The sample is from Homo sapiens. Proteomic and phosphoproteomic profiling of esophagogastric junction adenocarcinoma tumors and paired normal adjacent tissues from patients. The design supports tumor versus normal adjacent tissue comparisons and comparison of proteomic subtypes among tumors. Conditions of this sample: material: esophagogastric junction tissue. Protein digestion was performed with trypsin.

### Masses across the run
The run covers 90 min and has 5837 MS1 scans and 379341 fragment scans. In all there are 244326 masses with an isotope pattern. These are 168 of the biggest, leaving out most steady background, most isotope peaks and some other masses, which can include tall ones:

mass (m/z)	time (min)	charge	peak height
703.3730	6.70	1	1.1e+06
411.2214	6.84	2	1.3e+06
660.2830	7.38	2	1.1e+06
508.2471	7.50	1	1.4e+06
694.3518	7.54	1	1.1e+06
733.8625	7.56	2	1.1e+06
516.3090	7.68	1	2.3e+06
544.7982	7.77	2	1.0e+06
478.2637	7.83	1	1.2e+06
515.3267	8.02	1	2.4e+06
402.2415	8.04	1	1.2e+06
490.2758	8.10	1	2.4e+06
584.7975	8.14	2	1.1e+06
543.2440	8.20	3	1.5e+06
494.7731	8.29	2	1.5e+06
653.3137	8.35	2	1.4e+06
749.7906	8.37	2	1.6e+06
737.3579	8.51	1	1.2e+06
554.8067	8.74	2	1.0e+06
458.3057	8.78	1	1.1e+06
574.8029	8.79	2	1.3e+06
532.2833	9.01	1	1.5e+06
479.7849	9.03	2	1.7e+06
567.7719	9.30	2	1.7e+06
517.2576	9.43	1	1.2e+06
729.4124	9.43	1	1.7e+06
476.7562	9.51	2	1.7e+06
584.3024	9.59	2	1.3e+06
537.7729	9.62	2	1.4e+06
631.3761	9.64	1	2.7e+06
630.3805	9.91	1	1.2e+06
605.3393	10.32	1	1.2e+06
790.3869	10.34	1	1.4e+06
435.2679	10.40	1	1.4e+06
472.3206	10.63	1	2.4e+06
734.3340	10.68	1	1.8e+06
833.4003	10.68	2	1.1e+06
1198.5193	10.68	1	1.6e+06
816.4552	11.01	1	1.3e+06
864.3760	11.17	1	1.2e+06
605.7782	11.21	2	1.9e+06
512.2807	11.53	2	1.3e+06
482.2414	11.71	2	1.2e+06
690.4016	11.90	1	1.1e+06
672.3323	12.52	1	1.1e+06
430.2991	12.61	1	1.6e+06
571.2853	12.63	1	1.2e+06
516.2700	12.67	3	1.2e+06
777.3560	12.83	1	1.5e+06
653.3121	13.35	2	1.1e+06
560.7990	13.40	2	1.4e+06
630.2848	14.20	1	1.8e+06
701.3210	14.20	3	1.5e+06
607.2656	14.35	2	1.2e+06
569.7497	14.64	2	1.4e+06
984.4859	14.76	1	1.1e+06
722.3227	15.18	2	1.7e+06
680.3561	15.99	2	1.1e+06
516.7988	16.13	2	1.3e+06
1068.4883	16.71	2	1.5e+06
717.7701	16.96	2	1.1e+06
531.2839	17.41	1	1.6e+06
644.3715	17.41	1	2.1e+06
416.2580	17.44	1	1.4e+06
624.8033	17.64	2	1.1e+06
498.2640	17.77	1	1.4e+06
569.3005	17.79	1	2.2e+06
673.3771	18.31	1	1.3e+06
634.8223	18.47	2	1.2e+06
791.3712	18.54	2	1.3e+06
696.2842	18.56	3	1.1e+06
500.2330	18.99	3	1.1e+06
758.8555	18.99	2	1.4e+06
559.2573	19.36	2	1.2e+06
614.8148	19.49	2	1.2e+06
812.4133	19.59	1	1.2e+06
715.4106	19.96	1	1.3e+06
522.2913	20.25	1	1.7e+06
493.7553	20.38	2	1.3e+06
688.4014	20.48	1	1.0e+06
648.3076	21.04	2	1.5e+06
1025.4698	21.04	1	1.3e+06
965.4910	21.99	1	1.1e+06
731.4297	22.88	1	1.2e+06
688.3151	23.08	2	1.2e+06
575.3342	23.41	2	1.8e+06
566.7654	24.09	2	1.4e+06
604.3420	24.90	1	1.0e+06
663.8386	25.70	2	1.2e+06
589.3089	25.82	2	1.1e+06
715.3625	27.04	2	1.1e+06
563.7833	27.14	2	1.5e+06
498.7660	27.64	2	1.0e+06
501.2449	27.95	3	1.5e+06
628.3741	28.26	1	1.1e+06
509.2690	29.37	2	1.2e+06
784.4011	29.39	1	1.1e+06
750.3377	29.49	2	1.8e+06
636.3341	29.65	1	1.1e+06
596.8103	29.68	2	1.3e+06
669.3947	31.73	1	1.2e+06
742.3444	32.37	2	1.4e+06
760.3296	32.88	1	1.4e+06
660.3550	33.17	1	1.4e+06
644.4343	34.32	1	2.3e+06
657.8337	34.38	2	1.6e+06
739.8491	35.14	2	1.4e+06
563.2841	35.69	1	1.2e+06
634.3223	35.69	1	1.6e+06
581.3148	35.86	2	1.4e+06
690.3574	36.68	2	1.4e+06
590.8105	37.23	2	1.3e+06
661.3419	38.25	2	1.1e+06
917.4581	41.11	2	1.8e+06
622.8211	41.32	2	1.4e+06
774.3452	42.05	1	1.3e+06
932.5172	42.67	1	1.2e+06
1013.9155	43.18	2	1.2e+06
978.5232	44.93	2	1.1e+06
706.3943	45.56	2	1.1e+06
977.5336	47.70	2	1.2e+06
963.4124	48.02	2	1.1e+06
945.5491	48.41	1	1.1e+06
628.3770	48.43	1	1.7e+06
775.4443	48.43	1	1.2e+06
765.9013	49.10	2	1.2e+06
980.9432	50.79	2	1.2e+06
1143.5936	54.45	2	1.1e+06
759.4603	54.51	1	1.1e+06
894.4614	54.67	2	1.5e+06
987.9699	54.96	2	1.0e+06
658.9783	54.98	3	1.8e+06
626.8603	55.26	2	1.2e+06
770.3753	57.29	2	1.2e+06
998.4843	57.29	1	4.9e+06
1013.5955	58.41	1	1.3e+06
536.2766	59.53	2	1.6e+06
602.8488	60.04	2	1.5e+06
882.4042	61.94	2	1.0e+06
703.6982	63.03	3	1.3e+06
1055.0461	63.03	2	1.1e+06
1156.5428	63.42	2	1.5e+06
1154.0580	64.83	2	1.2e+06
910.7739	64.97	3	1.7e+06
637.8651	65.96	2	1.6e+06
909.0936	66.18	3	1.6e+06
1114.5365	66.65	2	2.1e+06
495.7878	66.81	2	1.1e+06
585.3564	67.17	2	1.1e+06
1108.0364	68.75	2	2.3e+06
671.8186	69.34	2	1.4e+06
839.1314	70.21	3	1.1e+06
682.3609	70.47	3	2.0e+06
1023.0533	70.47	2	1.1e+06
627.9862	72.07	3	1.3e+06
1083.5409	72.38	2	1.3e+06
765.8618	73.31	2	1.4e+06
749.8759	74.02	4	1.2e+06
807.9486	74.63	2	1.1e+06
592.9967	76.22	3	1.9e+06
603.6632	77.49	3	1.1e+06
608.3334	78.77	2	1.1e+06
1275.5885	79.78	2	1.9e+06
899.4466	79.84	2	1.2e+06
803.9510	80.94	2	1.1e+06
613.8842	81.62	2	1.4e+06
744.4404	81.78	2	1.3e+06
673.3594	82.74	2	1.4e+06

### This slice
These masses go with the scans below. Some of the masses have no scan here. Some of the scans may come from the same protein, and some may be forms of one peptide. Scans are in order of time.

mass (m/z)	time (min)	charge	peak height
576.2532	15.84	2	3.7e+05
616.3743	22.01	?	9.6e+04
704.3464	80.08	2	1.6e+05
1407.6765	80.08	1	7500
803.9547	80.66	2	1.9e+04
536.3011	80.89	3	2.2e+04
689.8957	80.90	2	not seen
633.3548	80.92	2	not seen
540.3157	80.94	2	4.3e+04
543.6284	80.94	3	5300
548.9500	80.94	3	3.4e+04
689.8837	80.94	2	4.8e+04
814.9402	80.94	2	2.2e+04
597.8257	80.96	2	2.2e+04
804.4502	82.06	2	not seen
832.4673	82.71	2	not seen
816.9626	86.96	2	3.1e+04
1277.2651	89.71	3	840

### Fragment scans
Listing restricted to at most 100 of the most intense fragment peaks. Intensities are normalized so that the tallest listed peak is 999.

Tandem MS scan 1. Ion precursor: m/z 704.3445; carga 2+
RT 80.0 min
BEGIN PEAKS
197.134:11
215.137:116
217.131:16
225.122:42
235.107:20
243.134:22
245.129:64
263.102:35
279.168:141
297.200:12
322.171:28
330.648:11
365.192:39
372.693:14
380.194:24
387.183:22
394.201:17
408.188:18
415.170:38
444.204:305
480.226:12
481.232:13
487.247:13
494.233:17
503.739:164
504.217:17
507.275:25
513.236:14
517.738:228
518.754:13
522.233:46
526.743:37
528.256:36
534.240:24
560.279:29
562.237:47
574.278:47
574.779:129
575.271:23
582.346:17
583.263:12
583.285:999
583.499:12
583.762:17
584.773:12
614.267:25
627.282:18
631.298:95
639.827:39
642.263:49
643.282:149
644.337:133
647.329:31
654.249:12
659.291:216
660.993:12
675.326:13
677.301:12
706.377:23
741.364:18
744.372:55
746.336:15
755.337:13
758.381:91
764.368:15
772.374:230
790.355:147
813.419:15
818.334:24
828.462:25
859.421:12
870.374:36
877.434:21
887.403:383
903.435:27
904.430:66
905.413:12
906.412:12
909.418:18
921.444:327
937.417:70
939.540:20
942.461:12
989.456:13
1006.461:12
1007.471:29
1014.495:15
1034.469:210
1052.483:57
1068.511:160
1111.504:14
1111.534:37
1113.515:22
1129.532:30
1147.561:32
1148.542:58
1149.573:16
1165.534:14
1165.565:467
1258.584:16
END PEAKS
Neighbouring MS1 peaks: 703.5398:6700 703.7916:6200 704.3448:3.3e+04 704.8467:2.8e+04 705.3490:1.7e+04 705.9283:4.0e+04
Peptide call: EIPFYNHLDFI, confident
Protein: Gastric triacylglycerol lipase (LIPF, P07098)
Peak assignments: 583.29 [y9++]; 1165.57 [y9]; 921.44 [y7]; 772.37 [int PFYNHL]; 659.29 [int PFYNH]; 1068.51 [y8]; 279.17 [y2]; 644.34 [y5]; 574.78 [y9-NH3++]; 215.14 [a2]; 758.38 [y6]; 904.43 [y7-NH3]; 245.13 [int PF]; 1148.54 [y9-NH3]; 562.24 [int FYNH]; 574.28 [y9-H2O++]; 522.23 [int PFYN]; 225.12 [b2-H2O]; 365.19 [int NHL]; 639.83 [y10++]; 415.17 [int YNH]; 1111.53 [b9-H2O]; 528.26 [int YNHL]; 263.10 [int DF]; 1147.56 [y9-H2O]; 1129.53 [b9]; 322.17 [b3-H2O]; 903.44 [y7-H2O]; 507.28 [y4]; 243.13 [b2]; 235.11 [int DF-CO]; 408.19 [int PFY]; 741.36 [y6-NH3]; 394.20 [y3]; 1258.58 [b10-H2O]; 217.13 [int PF-CO]; 764.37 [b6]; 1014.50 [b8]; 746.34 [b6-H2O]; 487.25 [b4]

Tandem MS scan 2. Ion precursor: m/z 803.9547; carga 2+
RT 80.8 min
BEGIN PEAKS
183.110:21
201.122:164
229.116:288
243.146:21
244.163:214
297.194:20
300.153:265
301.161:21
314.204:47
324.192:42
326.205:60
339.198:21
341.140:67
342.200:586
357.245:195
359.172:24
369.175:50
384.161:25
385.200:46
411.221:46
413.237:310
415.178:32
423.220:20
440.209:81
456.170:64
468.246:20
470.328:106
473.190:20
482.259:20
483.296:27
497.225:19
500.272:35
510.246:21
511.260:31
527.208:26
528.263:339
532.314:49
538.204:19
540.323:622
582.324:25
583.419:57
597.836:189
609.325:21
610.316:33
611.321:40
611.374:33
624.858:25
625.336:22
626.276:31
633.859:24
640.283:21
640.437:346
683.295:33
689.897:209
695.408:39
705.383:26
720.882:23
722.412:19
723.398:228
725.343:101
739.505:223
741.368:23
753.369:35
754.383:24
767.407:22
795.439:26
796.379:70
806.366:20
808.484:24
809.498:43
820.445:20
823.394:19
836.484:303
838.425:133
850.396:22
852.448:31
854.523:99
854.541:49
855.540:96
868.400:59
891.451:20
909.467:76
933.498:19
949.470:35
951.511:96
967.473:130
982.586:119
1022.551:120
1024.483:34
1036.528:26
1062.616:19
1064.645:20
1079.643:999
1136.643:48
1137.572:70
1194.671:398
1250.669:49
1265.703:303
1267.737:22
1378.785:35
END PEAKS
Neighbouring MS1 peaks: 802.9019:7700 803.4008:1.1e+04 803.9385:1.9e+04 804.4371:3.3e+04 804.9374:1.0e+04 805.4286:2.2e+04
Peptide call: DLLADPQDVGLLLPK, confident
Protein: Gastric triacylglycerol lipase (LIPF, P07098)
Peak assignments: 1079.64 [y10]; 540.32 [y10++]; 342.20 [b3]; 1194.67 [y11]; 640.44 [y6]; 528.26 [b5]; 413.24 [b4]; 1265.70 [y12]; 229.12 [b2]; 300.15 [int LAD]; 739.51 [y7]; 244.16 [y2]; 689.90 [y13++]; 357.25 [y3]; 597.84 [y11++]; 201.12 [a2]; 967.47 [b9]; 982.59 [y9]; 470.33 [y4]; 440.21 [int PQDV]; 1137.57 [b11]; 456.17 [int DPQD]; 868.40 [b8]; 583.42 [y5]; 854.54 [y8]; 1250.67 [b12]; 314.20 [a3]; 324.19 [b3-H2O]; 753.37 [b7]; 949.47 [b9-H2O]; 1378.79 [y13]; 500.27 [a5]; 1024.48 [b10]; 610.32 [int PQDVGL]; 795.44 [prec-NH3++]; 850.40 [b8-H2O]; 510.25 [b5-H2O]; 1062.62 [y10-NH3]

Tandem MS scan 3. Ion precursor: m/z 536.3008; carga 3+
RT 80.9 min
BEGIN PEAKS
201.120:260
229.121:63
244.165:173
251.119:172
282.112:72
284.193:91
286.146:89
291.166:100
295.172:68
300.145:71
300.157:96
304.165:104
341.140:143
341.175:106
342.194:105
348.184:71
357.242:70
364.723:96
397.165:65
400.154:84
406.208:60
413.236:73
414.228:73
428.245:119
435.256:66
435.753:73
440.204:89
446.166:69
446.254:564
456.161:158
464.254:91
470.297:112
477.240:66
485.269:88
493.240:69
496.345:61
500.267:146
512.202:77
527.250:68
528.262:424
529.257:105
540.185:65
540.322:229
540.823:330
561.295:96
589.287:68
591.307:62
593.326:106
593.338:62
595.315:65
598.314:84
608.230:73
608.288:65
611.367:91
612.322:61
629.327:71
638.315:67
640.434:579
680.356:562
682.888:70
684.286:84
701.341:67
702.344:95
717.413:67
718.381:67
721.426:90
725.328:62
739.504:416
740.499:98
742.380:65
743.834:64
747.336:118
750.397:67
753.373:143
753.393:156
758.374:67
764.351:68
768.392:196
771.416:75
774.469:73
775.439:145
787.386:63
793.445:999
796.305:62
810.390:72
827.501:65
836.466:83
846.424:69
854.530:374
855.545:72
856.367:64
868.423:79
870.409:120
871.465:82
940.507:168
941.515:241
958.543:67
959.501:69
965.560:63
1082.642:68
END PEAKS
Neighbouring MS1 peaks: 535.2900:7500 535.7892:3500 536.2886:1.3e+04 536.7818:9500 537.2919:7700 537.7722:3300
The same neutral mass as scan 2, in a different charge state and at about the same time. Shared peaks include scan 2's b4, b5, b7, y2, y6, y7, y8 and y10++.
Peptide call: DLLADPQDVGLLLPK, confident
Protein: Gastric triacylglycerol lipase (LIPF, P07098)
Peak assignments: 640.43 [y6]; 528.26 [b5]; 739.50 [y7]; 854.53 [y8]; 201.12 [a2]; 540.32 [y10++]; 244.17 [y2]; 500.27 [a5]; 753.37 [b7]; 284.19 [int GLL]; 413.24 [b4]; 965.56 [y9-NH3]
Likely interfering peptide: MFLSFPTTK, 2+, precursor 536.28. Ions: 593.33 [y5]; 680.36 [y6]; 793.45 [y7]; 940.51 [y8]

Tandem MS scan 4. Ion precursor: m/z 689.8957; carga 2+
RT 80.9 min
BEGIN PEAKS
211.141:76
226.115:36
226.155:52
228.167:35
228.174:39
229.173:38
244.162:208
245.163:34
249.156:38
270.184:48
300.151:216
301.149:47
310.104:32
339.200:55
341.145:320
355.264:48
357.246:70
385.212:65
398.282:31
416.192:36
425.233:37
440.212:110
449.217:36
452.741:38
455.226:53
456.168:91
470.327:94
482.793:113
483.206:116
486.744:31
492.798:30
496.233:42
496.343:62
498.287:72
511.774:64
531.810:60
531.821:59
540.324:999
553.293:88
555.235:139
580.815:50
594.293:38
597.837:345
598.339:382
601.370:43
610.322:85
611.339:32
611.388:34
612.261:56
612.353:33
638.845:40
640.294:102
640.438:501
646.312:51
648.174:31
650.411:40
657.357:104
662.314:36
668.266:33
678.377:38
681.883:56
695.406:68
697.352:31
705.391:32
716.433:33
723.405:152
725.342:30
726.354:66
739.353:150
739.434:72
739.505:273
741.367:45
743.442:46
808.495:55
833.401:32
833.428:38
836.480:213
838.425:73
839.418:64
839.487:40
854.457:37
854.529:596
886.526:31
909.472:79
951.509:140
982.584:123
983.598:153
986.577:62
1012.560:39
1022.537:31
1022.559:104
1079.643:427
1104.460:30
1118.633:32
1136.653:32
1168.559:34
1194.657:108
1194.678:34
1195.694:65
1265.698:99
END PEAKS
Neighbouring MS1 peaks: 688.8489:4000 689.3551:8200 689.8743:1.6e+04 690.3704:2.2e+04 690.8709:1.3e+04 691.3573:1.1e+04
Compared with scan 3, the neutral mass is about 228.10 Da lighter. The peaks in common include that scan's y2, y6, y7, y8 and y10++. Shifted by that mass: scan 3's b5 to 300.15 (b3 here).
Peptide call: LADPQDVGLLLPK, confident
Protein: Gastric triacylglycerol lipase (LIPF, P07098)
Peak assignments: 540.32 [y10++]; 854.53 [y8]; 640.44 [y6]; 1079.64 [y10]; 598.34 [y11++ isotope]; 597.84 [y11++]; 341.15 [int DPQ]; 739.51 [y7]; 300.15 [b3]; 244.16 [y2]; 739.35 [b7]; 982.58 [y9]; 482.79 [y9-H2O++]; 440.21 [int PQDV]; 1022.56 [b10]; 640.29 [b6]; 1265.70 [y12]; 470.33 [y4]; 456.17 [int DPQD]; 909.47 [b9]; 211.14 [int LP]; 357.25 [y3]; 531.81 [y10-NH3++]; 226.16 [y2-H2O]; 1194.68 [y11]

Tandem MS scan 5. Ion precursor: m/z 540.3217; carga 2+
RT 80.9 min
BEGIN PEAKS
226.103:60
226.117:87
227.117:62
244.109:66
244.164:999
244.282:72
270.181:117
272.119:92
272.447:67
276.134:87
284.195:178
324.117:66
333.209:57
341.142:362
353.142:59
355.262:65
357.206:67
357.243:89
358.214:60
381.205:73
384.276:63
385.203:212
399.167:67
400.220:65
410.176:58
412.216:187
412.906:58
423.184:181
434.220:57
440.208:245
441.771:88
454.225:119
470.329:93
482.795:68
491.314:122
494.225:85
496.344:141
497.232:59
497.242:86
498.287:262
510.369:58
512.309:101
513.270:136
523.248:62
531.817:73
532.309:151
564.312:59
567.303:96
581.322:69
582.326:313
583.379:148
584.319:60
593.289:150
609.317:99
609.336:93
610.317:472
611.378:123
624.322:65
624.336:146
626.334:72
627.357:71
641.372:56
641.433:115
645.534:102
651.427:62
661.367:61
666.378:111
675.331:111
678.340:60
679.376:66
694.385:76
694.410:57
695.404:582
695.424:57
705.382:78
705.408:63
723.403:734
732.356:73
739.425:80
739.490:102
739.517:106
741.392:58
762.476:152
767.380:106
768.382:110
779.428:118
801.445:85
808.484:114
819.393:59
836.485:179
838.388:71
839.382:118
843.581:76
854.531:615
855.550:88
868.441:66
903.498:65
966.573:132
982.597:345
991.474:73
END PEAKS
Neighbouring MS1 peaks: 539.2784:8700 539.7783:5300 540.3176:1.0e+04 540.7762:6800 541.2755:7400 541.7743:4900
Compared with scan 4, the neutral mass is about 299.15 Da lighter. Recurring here: that scan's y2, y3, y4, y7, y8 and y9. Shifted by that mass: that scan's b6 to 341.14 (b3 here), b7 to 440.21 (b4 here), b9 to 610.32 (b6 here), b10 to 723.40 (b7 here).
Peptide call: PQDVGLLLPK, confident
Protein: Gastric triacylglycerol lipase (LIPF, P07098)
Peak assignments: 244.16 [y2]; 723.40 [b7]; 854.53 [y8]; 695.40 [a7]; 610.32 [b6]; 341.14 [b3]; 982.60 [y9]; 440.21 [b4]; 385.20 [int DVGL]; 412.22 [a4]; 423.18 [b4-NH3]; 836.49 [b8]; 284.20 [int GLL]; 593.29 [b6-NH3]; 270.18 [int VGL]; 808.48 [a8]; 739.52 [y7]; 470.33 [y4]; 357.24 [y3]; 226.12 [b2]; 705.38 [b7-H2O]; 531.82 [prec-NH3++]; 482.80 [y9-H2O++]; 324.12 [b3-NH3]; 497.23 [b5]

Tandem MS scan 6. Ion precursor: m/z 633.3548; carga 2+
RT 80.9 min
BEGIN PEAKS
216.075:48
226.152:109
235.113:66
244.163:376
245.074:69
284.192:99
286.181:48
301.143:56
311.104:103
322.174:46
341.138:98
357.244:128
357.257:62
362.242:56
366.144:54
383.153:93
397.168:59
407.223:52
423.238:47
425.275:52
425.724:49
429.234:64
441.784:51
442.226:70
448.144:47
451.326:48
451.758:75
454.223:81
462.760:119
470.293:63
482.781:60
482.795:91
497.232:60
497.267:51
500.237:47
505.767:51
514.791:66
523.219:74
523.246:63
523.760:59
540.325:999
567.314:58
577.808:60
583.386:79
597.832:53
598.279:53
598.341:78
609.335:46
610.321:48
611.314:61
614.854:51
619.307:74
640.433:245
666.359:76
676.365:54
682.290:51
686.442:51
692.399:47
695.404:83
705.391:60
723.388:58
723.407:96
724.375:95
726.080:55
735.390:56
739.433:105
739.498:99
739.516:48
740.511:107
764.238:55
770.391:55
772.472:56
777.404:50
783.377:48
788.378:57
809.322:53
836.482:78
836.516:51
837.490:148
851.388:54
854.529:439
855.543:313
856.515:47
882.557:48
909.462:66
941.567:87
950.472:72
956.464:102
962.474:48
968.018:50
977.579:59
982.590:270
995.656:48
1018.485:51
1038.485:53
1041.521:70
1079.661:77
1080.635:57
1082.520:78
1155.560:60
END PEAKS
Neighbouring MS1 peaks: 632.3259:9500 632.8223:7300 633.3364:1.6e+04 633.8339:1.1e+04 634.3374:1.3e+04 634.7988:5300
Compared with scan 4, the neutral mass is about 113.08 Da lighter. The peaks in common include that scan's y3, y6, y7, y8, y9, y10, y10++ and y11++. Shifted by that mass: that scan's b10 to 909.46 (b9 here).
Peptide call: ADPQDVGLLLPK, confident
Protein: Gastric triacylglycerol lipase (LIPF, P07098)
Peak assignments: 540.33 [y10++]; 854.53 [y8]; 244.16 [y2]; 982.59 [y9]; 640.43 [y6]; 837.49 [y8-NH3]; 357.24 [y3]; 226.15 [y2-H2O]; 482.80 [y9-H2O++]; 1079.66 [y10]; 909.46 [b9]; 497.23 [int PQDVG]; 597.83 [y11++]; 836.52 [y8-H2O]; 739.52 [y7]

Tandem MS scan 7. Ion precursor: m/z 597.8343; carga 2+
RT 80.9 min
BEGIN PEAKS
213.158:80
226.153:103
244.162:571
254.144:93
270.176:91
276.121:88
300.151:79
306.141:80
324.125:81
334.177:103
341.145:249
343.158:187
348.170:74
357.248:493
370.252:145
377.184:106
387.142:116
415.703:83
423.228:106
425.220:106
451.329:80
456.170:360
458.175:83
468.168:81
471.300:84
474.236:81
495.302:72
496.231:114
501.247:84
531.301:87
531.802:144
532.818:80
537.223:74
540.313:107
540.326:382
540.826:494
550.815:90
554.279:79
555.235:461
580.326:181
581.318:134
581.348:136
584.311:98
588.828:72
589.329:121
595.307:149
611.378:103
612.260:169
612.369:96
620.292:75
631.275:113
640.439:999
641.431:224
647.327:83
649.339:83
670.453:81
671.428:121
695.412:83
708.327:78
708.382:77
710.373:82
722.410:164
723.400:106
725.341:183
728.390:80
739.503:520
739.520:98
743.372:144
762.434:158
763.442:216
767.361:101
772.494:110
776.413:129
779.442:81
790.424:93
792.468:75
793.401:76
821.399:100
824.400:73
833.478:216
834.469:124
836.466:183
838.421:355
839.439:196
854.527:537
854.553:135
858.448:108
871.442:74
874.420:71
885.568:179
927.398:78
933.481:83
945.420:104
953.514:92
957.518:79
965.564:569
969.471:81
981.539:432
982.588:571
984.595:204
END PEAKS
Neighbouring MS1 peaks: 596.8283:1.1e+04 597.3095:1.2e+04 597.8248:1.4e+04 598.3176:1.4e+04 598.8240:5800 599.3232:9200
Compared with scan 6, the neutral mass is about 71.04 Da lighter. Shared peaks include scan 6's y2, y3, y6, y7, y8, y9 and y10++. Shifted by that mass: that scan's b9 to 838.42 (b8 here).
Peptide call: DPQDVGLLLPK, confident
Protein: Gastric triacylglycerol lipase (LIPF, P07098)
Peak assignments: 640.44 [y6]; 244.16 [y2]; 982.59 [y9]; 965.56 [y9-NH3]; 854.53 [y8]; 739.50 [y7]; 540.83 [y10++ isotope]; 357.25 [y3]; 555.24 [b5]; 540.33 [y10++]; 456.17 [b4]; 838.42 [b8]; 341.15 [b3]; 343.16 [int QDV]; 725.34 [b7]; 612.26 [b6]; 370.25 [y7++]; 531.80 [y10-NH3++]; 589.33 [prec-NH3++]; 226.15 [y2-H2O]; 821.40 [b8-NH3]; 933.48 [b9-H2O]; 324.13 [b3-NH3]; 708.33 [b7-NH3]; 537.22 [b5-H2O]; 588.83 [prec-H2O++]

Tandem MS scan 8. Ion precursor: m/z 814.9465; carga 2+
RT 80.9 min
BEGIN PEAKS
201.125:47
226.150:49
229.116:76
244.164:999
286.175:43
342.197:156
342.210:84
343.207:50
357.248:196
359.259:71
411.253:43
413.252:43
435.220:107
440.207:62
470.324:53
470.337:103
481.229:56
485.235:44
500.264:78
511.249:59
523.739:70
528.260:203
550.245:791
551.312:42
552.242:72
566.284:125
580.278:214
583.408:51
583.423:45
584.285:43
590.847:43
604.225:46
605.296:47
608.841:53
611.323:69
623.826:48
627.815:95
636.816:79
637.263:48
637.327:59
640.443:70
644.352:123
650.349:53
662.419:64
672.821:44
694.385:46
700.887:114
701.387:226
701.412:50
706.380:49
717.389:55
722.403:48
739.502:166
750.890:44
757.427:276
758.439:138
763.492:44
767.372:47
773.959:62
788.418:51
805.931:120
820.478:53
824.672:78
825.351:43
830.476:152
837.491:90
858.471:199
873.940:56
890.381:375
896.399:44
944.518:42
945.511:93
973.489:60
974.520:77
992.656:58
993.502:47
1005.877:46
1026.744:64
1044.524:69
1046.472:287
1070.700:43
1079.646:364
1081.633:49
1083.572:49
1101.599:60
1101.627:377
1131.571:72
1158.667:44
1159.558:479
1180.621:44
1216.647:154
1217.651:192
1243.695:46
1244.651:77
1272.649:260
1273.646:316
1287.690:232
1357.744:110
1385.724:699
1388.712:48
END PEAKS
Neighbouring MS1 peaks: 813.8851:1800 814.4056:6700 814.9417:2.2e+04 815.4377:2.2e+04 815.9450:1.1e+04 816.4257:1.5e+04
Against scan 2, the neutral mass is about 21.98 Da heavier. Shared peaks include scan 2's b3, b5, y2, y3, y4, y5, y6 and y7. Shifted by that mass: scan 2's b8 to 890.38, b10 to 1046.47, b11 to 1159.56, b12 to 1272.65, y10 to 1101.63.
Peptide call: DLLADPQDVGLLLPK and a sodium ion in place of a proton (+21.982 Da), position not fixed by the fragments, probable
Protein: Gastric triacylglycerol lipase (LIPF, P07098)
Peak assignments: 244.16 [y2]; 1385.72 [b13]; 1159.56 [b11]; 1101.63 [y10]; 890.38 [b8]; 1273.65 [b12 isotope]; 1046.47 [b10]; 757.43 [y14++]; 1272.65 [b12]; 1287.69 [y12]; 528.26 [b5]; 357.25 [y3]; 1217.65 [y11 isotope]; 739.50 [y7]; 342.20 [b3]; 1216.65 [y11]; 644.35 [y12++]; 805.93 [prec-H2O++]; 700.89 [y13++]; 470.34 [y4]; 1244.65 [a12]; 229.12 [b2]; 640.44 [y6]; 608.84 [y11++]; 201.13 [a2]; 583.42 [y5]; 551.31 [y10++]

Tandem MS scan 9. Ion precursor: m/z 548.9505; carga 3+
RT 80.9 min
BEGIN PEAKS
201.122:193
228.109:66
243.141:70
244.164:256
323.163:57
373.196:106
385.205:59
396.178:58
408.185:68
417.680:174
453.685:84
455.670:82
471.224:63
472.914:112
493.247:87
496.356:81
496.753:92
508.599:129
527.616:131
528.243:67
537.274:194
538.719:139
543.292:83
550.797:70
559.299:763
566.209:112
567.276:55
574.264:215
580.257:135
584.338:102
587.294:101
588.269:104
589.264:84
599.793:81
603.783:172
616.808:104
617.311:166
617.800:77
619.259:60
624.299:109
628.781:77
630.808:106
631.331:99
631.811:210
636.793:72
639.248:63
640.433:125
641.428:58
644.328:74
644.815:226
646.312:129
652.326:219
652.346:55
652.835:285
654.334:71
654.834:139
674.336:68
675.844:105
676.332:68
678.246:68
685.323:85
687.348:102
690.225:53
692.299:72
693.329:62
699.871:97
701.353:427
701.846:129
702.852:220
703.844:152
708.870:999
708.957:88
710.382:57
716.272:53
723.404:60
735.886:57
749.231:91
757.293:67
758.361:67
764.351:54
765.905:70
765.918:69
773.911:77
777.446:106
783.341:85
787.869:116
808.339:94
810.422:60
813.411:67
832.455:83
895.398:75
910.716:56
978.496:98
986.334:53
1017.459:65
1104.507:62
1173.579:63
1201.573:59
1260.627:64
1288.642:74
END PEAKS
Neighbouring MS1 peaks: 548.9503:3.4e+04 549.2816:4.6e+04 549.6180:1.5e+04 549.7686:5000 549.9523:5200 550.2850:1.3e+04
Peptide call: DLLADPQDVGLLLPK, carrying a calcium ion in place of two protons (+37.947 Da) at an undetermined site, possible
Protein: Gastric triacylglycerol lipase (LIPF, P07098), if the peptide is right
Peak assignments: 708.87 [y13++]; 559.30 [y10++]; 244.16 [y2]; 652.33 [y12++]; 201.12 [a2]; 640.43 [y6]; 472.91 [y13+++]; 616.81 [y11++]

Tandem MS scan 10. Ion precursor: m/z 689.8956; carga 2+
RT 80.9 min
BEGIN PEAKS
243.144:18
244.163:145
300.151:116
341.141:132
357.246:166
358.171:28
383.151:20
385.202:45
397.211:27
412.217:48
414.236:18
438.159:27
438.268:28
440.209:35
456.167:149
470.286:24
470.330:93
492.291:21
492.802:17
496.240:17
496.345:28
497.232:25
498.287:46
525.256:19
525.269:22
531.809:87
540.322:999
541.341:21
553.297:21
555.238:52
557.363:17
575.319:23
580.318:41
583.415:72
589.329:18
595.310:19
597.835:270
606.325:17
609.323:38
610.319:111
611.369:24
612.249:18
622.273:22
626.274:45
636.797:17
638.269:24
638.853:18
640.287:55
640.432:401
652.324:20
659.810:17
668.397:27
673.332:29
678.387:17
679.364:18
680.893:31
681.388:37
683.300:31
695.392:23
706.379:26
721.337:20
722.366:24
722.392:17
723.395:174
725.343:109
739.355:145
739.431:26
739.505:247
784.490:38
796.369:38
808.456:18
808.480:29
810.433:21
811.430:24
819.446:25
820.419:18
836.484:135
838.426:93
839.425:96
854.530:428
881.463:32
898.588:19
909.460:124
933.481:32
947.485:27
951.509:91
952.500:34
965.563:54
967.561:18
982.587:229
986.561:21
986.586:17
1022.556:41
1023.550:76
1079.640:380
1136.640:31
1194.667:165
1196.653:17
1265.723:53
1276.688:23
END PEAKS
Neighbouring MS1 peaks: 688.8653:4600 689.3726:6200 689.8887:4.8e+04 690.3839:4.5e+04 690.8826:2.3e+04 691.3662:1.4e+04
The same precursor as scan 4 and at about the same time. The peaks in common include scan 4's y7, y8, y9, y10, y10++, y11, y11++ and y12.
Peptide call: LADPQDVGLLLPK, confident
Protein: Gastric triacylglycerol lipase (LIPF, P07098)
Peak assignments: 540.32 [y10++]; 854.53 [y8]; 640.43 [y6]; 1079.64 [y10]; 597.84 [y11++]; 739.51 [y7]; 982.59 [y9]; 357.25 [y3]; 1194.67 [y11]; 456.17 [int DPQD]; 244.16 [y2]; 739.36 [b7]; 341.14 [int DPQ]; 909.46 [b9]; 300.15 [b3]; 610.32 [int PQDVGL]; 470.33 [y4]; 531.81 [y10-NH3++]; 583.42 [y5]; 640.29 [b6]; 965.56 [y9-NH3]; 1265.72 [y12]; 1022.56 [b10]; 796.37 [b8]; 681.39 [prec-NH3++]; 440.21 [int PQDV]; 881.46 [a9]; 680.89 [prec-H2O++]; 397.21 [b4]; 497.23 [int PQDVG]; 525.27 [b5]; 622.27 [b6-H2O]; 721.34 [b7-H2O]; 589.33 [y11-NH3++]

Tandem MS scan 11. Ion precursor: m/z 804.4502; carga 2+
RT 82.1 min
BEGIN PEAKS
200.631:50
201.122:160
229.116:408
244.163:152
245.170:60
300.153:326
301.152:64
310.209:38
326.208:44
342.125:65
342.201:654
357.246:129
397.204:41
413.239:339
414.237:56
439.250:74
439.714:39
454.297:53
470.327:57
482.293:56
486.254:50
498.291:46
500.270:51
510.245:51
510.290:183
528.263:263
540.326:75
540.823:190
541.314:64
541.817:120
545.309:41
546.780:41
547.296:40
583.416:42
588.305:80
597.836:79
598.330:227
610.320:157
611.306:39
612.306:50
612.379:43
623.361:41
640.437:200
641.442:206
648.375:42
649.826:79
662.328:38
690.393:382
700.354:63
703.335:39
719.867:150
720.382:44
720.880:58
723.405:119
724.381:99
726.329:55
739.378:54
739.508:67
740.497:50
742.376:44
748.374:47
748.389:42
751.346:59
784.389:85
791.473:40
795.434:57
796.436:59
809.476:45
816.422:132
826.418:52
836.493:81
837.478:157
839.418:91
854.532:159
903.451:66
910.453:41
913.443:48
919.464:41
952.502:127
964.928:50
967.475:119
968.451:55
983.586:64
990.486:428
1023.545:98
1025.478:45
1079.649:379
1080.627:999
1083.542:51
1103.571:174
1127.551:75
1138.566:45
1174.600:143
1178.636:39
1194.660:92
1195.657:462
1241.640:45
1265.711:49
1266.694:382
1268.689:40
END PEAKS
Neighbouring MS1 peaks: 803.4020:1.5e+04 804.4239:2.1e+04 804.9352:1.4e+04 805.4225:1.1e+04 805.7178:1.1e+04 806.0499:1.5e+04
Relative to scan 2, this peptide measures about 0.99 Da heavier. The peaks in common include that scan's b5, y2, y3, y4, y5, y6, y7 and y8. Shifted by that mass: that scan's b9 to 968.45, b10 to 1025.48, b11 to 1138.57, y9 to 983.59, y10 to 1080.63.
Peptide call: DLLADPQ[+0.9840]DVGLLLPK, confident
Protein: Gastric triacylglycerol lipase (LIPF, P07098)
Peak assignments: 1080.63 [y10]; 342.20 [b3]; 1195.66 [y11]; 229.12 [b2]; 690.39 [y13++]; 1266.69 [y12]; 413.24 [b4]; 300.15 [int LAD]; 528.26 [b5]; 598.33 [y11++]; 640.44 [y6]; 540.82 [y10++]; 201.12 [a2]; 854.53 [y8]; 244.16 [y2]; 357.25 [y3]; 739.51 [y7]; 983.59 [y9]; 470.33 [y4]; 795.43 [prec-H2O++]; 968.45 [b9]; 500.27 [a5]; 1138.57 [b11]; 1025.48 [b10]; 583.42 [y5]; 397.20 [int LADP]; 611.31 [int PQ[+0.9840]DVGL]; 1178.64 [y11-NH3]

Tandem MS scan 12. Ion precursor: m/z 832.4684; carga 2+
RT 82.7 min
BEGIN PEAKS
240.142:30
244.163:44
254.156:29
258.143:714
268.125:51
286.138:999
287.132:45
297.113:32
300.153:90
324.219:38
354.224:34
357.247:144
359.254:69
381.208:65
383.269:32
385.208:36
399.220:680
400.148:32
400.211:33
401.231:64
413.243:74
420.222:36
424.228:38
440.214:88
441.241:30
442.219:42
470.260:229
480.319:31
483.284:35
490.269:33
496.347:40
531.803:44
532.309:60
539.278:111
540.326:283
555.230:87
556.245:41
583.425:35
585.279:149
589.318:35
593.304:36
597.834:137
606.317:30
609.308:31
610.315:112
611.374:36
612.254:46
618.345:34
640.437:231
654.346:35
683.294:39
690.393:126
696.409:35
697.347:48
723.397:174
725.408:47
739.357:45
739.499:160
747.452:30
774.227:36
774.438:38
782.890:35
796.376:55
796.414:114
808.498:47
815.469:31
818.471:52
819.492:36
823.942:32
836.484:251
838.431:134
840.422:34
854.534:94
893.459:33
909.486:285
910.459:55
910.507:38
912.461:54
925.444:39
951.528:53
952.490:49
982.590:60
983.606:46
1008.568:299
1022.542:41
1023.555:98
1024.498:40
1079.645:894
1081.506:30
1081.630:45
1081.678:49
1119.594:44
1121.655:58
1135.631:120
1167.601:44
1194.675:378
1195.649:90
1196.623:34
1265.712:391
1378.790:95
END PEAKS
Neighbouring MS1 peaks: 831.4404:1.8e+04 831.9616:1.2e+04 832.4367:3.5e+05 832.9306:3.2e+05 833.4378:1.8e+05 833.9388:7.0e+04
Against scan 2, this peptide measures about 57.03 Da heavier. The peaks in common include that scan's y8, y9, y10, y10++, y11, y11++, y12 and y13. Shifted by that mass: scan 2's b2 to 286.14, b3 to 399.22, b4 to 470.26, b5 to 585.28, b8 to 925.44.
Peptide call: [+57.0215]-DLLADPQDVGLLLPK, likely
Protein: Gastric triacylglycerol lipase (LIPF, P07098), if the peptide is right
Peak assignments: 286.14 [b2]; 1079.65 [y10]; 258.14 [a2]; 399.22 [b3]; 1265.71 [y12]; 1194.68 [y11]; 540.33 [y10++]; 640.44 [y6]; 470.26 [b4]; 739.50 [y7]; 585.28 [b5]; 357.25 [y3]; 597.83 [y11++]; 610.32 [int PQDVGL]; 1378.79 [y13]; 854.53 [y8]; 300.15 [int LAD]; 440.21 [int PQDV]; 381.21 [b3-H2O]; 982.59 [y9]; 268.13 [b2-H2O]; 531.80 [y10-NH3++]; 244.16 [y2]; 1024.50 [b9]; 925.44 [b8]; 385.21 [int DVGL]; 483.28 [y9-NH3++]; 589.32 [y11-NH3++]; 583.43 [y5]; 823.94 [prec-NH3++]; 1081.51 [b10]

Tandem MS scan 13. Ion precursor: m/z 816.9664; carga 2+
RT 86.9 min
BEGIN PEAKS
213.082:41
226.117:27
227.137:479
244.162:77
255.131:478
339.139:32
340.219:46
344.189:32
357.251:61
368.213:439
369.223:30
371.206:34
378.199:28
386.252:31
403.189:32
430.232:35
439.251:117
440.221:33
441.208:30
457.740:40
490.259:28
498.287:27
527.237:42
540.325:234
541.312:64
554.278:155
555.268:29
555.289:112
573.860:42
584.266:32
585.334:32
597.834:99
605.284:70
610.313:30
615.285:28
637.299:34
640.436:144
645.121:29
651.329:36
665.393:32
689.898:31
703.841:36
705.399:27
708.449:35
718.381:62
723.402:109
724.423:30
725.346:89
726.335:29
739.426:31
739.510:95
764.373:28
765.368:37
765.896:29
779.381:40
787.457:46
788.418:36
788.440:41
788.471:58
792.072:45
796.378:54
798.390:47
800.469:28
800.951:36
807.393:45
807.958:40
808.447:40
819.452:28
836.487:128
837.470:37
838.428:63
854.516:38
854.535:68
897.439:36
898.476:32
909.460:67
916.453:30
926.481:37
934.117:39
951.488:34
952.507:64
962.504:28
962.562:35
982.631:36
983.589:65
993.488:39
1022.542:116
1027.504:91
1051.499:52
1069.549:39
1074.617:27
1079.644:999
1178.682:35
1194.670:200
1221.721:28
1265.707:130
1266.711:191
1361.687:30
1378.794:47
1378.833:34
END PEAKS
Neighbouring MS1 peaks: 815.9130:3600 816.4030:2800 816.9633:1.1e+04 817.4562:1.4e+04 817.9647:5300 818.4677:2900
Compared with scan 2, this peptide measures about 26.02 Da heavier. The peaks in common include scan 2's y8, y10, y10++, y11, y11++, y12, y13 and y13++. Moved by the same mass: scan 2's b2 to 255.13, b3 to 368.21, b4 to 439.25, b5 to 554.28, b7 to 779.38.
Peptide call: [+26.0157]-DLLADPQDVGLLLPK, probable
Protein: Gastric triacylglycerol lipase (LIPF, P07098)
Peak assignments: 1079.64 [y10]; 227.14 [a2]; 255.13 [b2]; 368.21 [b3]; 540.33 [y10++]; 1194.67 [y11]; 1266.71 [y12 isotope]; 554.28 [b5]; 640.44 [y6]; 1265.71 [y12]; 439.25 [b4]; 597.83 [y11++]; 739.51 [y7]; 244.16 [y2]; 854.54 [y8]; 357.25 [y3]; 1378.79 [y13]; 340.22 [a3]; 779.38 [b7]; 807.96 [prec-H2O++]; 808.45 [prec-NH3++]; 993.49 [b9]; 651.33 [b6]; 689.90 [y13++]; 610.31 [int PQDVGL]; 226.12 [int PQ]

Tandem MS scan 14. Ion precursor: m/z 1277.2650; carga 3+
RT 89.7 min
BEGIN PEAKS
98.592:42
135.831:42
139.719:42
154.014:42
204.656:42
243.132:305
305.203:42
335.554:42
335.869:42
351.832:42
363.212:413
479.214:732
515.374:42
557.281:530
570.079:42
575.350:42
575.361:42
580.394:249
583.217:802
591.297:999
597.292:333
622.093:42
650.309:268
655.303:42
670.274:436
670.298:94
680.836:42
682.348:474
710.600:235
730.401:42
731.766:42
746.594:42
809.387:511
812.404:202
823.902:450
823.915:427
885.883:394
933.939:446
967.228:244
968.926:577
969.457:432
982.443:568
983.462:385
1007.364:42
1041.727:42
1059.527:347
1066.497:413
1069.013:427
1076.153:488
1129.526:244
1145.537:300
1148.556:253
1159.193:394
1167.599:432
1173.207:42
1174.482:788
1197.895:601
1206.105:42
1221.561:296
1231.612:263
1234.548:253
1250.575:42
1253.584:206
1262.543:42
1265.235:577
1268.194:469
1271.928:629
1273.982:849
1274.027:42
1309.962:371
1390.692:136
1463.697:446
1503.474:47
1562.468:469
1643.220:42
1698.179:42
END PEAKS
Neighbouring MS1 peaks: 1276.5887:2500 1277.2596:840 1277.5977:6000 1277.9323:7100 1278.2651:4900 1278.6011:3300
Peptide call: EIPFYNHLDFIWAMDAPQEVYNDIVSMISEDK, probable
Protein: Gastric triacylglycerol lipase (LIPF, P07098)
Peak assignments: 591.30 [y5]; 982.44 [b16++]; 809.39 [y7]; 823.90 [b13++]; 933.94 [y16++]; 969.46 [y17++]; 243.13 [b2]; 650.31 [b5]; 1129.53 [b9]; 1250.58 [y11]

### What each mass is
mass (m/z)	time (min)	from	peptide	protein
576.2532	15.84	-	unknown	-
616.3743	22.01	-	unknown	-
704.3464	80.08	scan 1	EIPFYNHLDFI	LIPF
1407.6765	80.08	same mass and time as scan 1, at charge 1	EIPFYNHLDFI	LIPF
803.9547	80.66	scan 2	DLLADPQDVGLLLPK	LIPF
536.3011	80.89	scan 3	DLLADPQDVGLLLPK	LIPF
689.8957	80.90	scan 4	LADPQDVGLLLPK	LIPF
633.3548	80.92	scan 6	ADPQDVGLLLPK	LIPF
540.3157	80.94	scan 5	PQDVGLLLPK	LIPF
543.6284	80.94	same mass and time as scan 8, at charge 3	DLLADPQDVGLLLPK with a sodium ion in place of a proton (+21.982 Da); the site is not settled	LIPF
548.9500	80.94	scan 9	DLLADPQDVGLLLPK, carrying a calcium ion in place of two protons (+37.947 Da) at an undetermined site (only a guess)	LIPF, if the peptide is right
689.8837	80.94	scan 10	LADPQDVGLLLPK	LIPF
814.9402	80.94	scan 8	DLLADPQDVGLLLPK with a sodium ion in place of a proton (+21.982 Da) (unlocalised)	LIPF
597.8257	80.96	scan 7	DPQDVGLLLPK	LIPF
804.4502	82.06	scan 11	DLLADPQ[+0.9840]DVGLLLPK	LIPF
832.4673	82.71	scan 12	[+57.0215]-DLLADPQDVGLLLPK (uncertain)	LIPF, if the peptide is right
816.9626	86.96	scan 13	[+26.0157]-DLLADPQDVGLLLPK	LIPF
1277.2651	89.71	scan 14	EIPFYNHLDFIWAMDAPQEVYNDIVSMISEDK	LIPF

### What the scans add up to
- Scans 1, 2, 3, 4, 5, 6, 7, 8, 10, 11, 13 and 14: 7 peptides of Gastric triacylglycerol lipase (LIPF, P07098). These scans cover residues 343-357 and 366-397 of its 398 residues. Scans 9 and 12 may belong here too.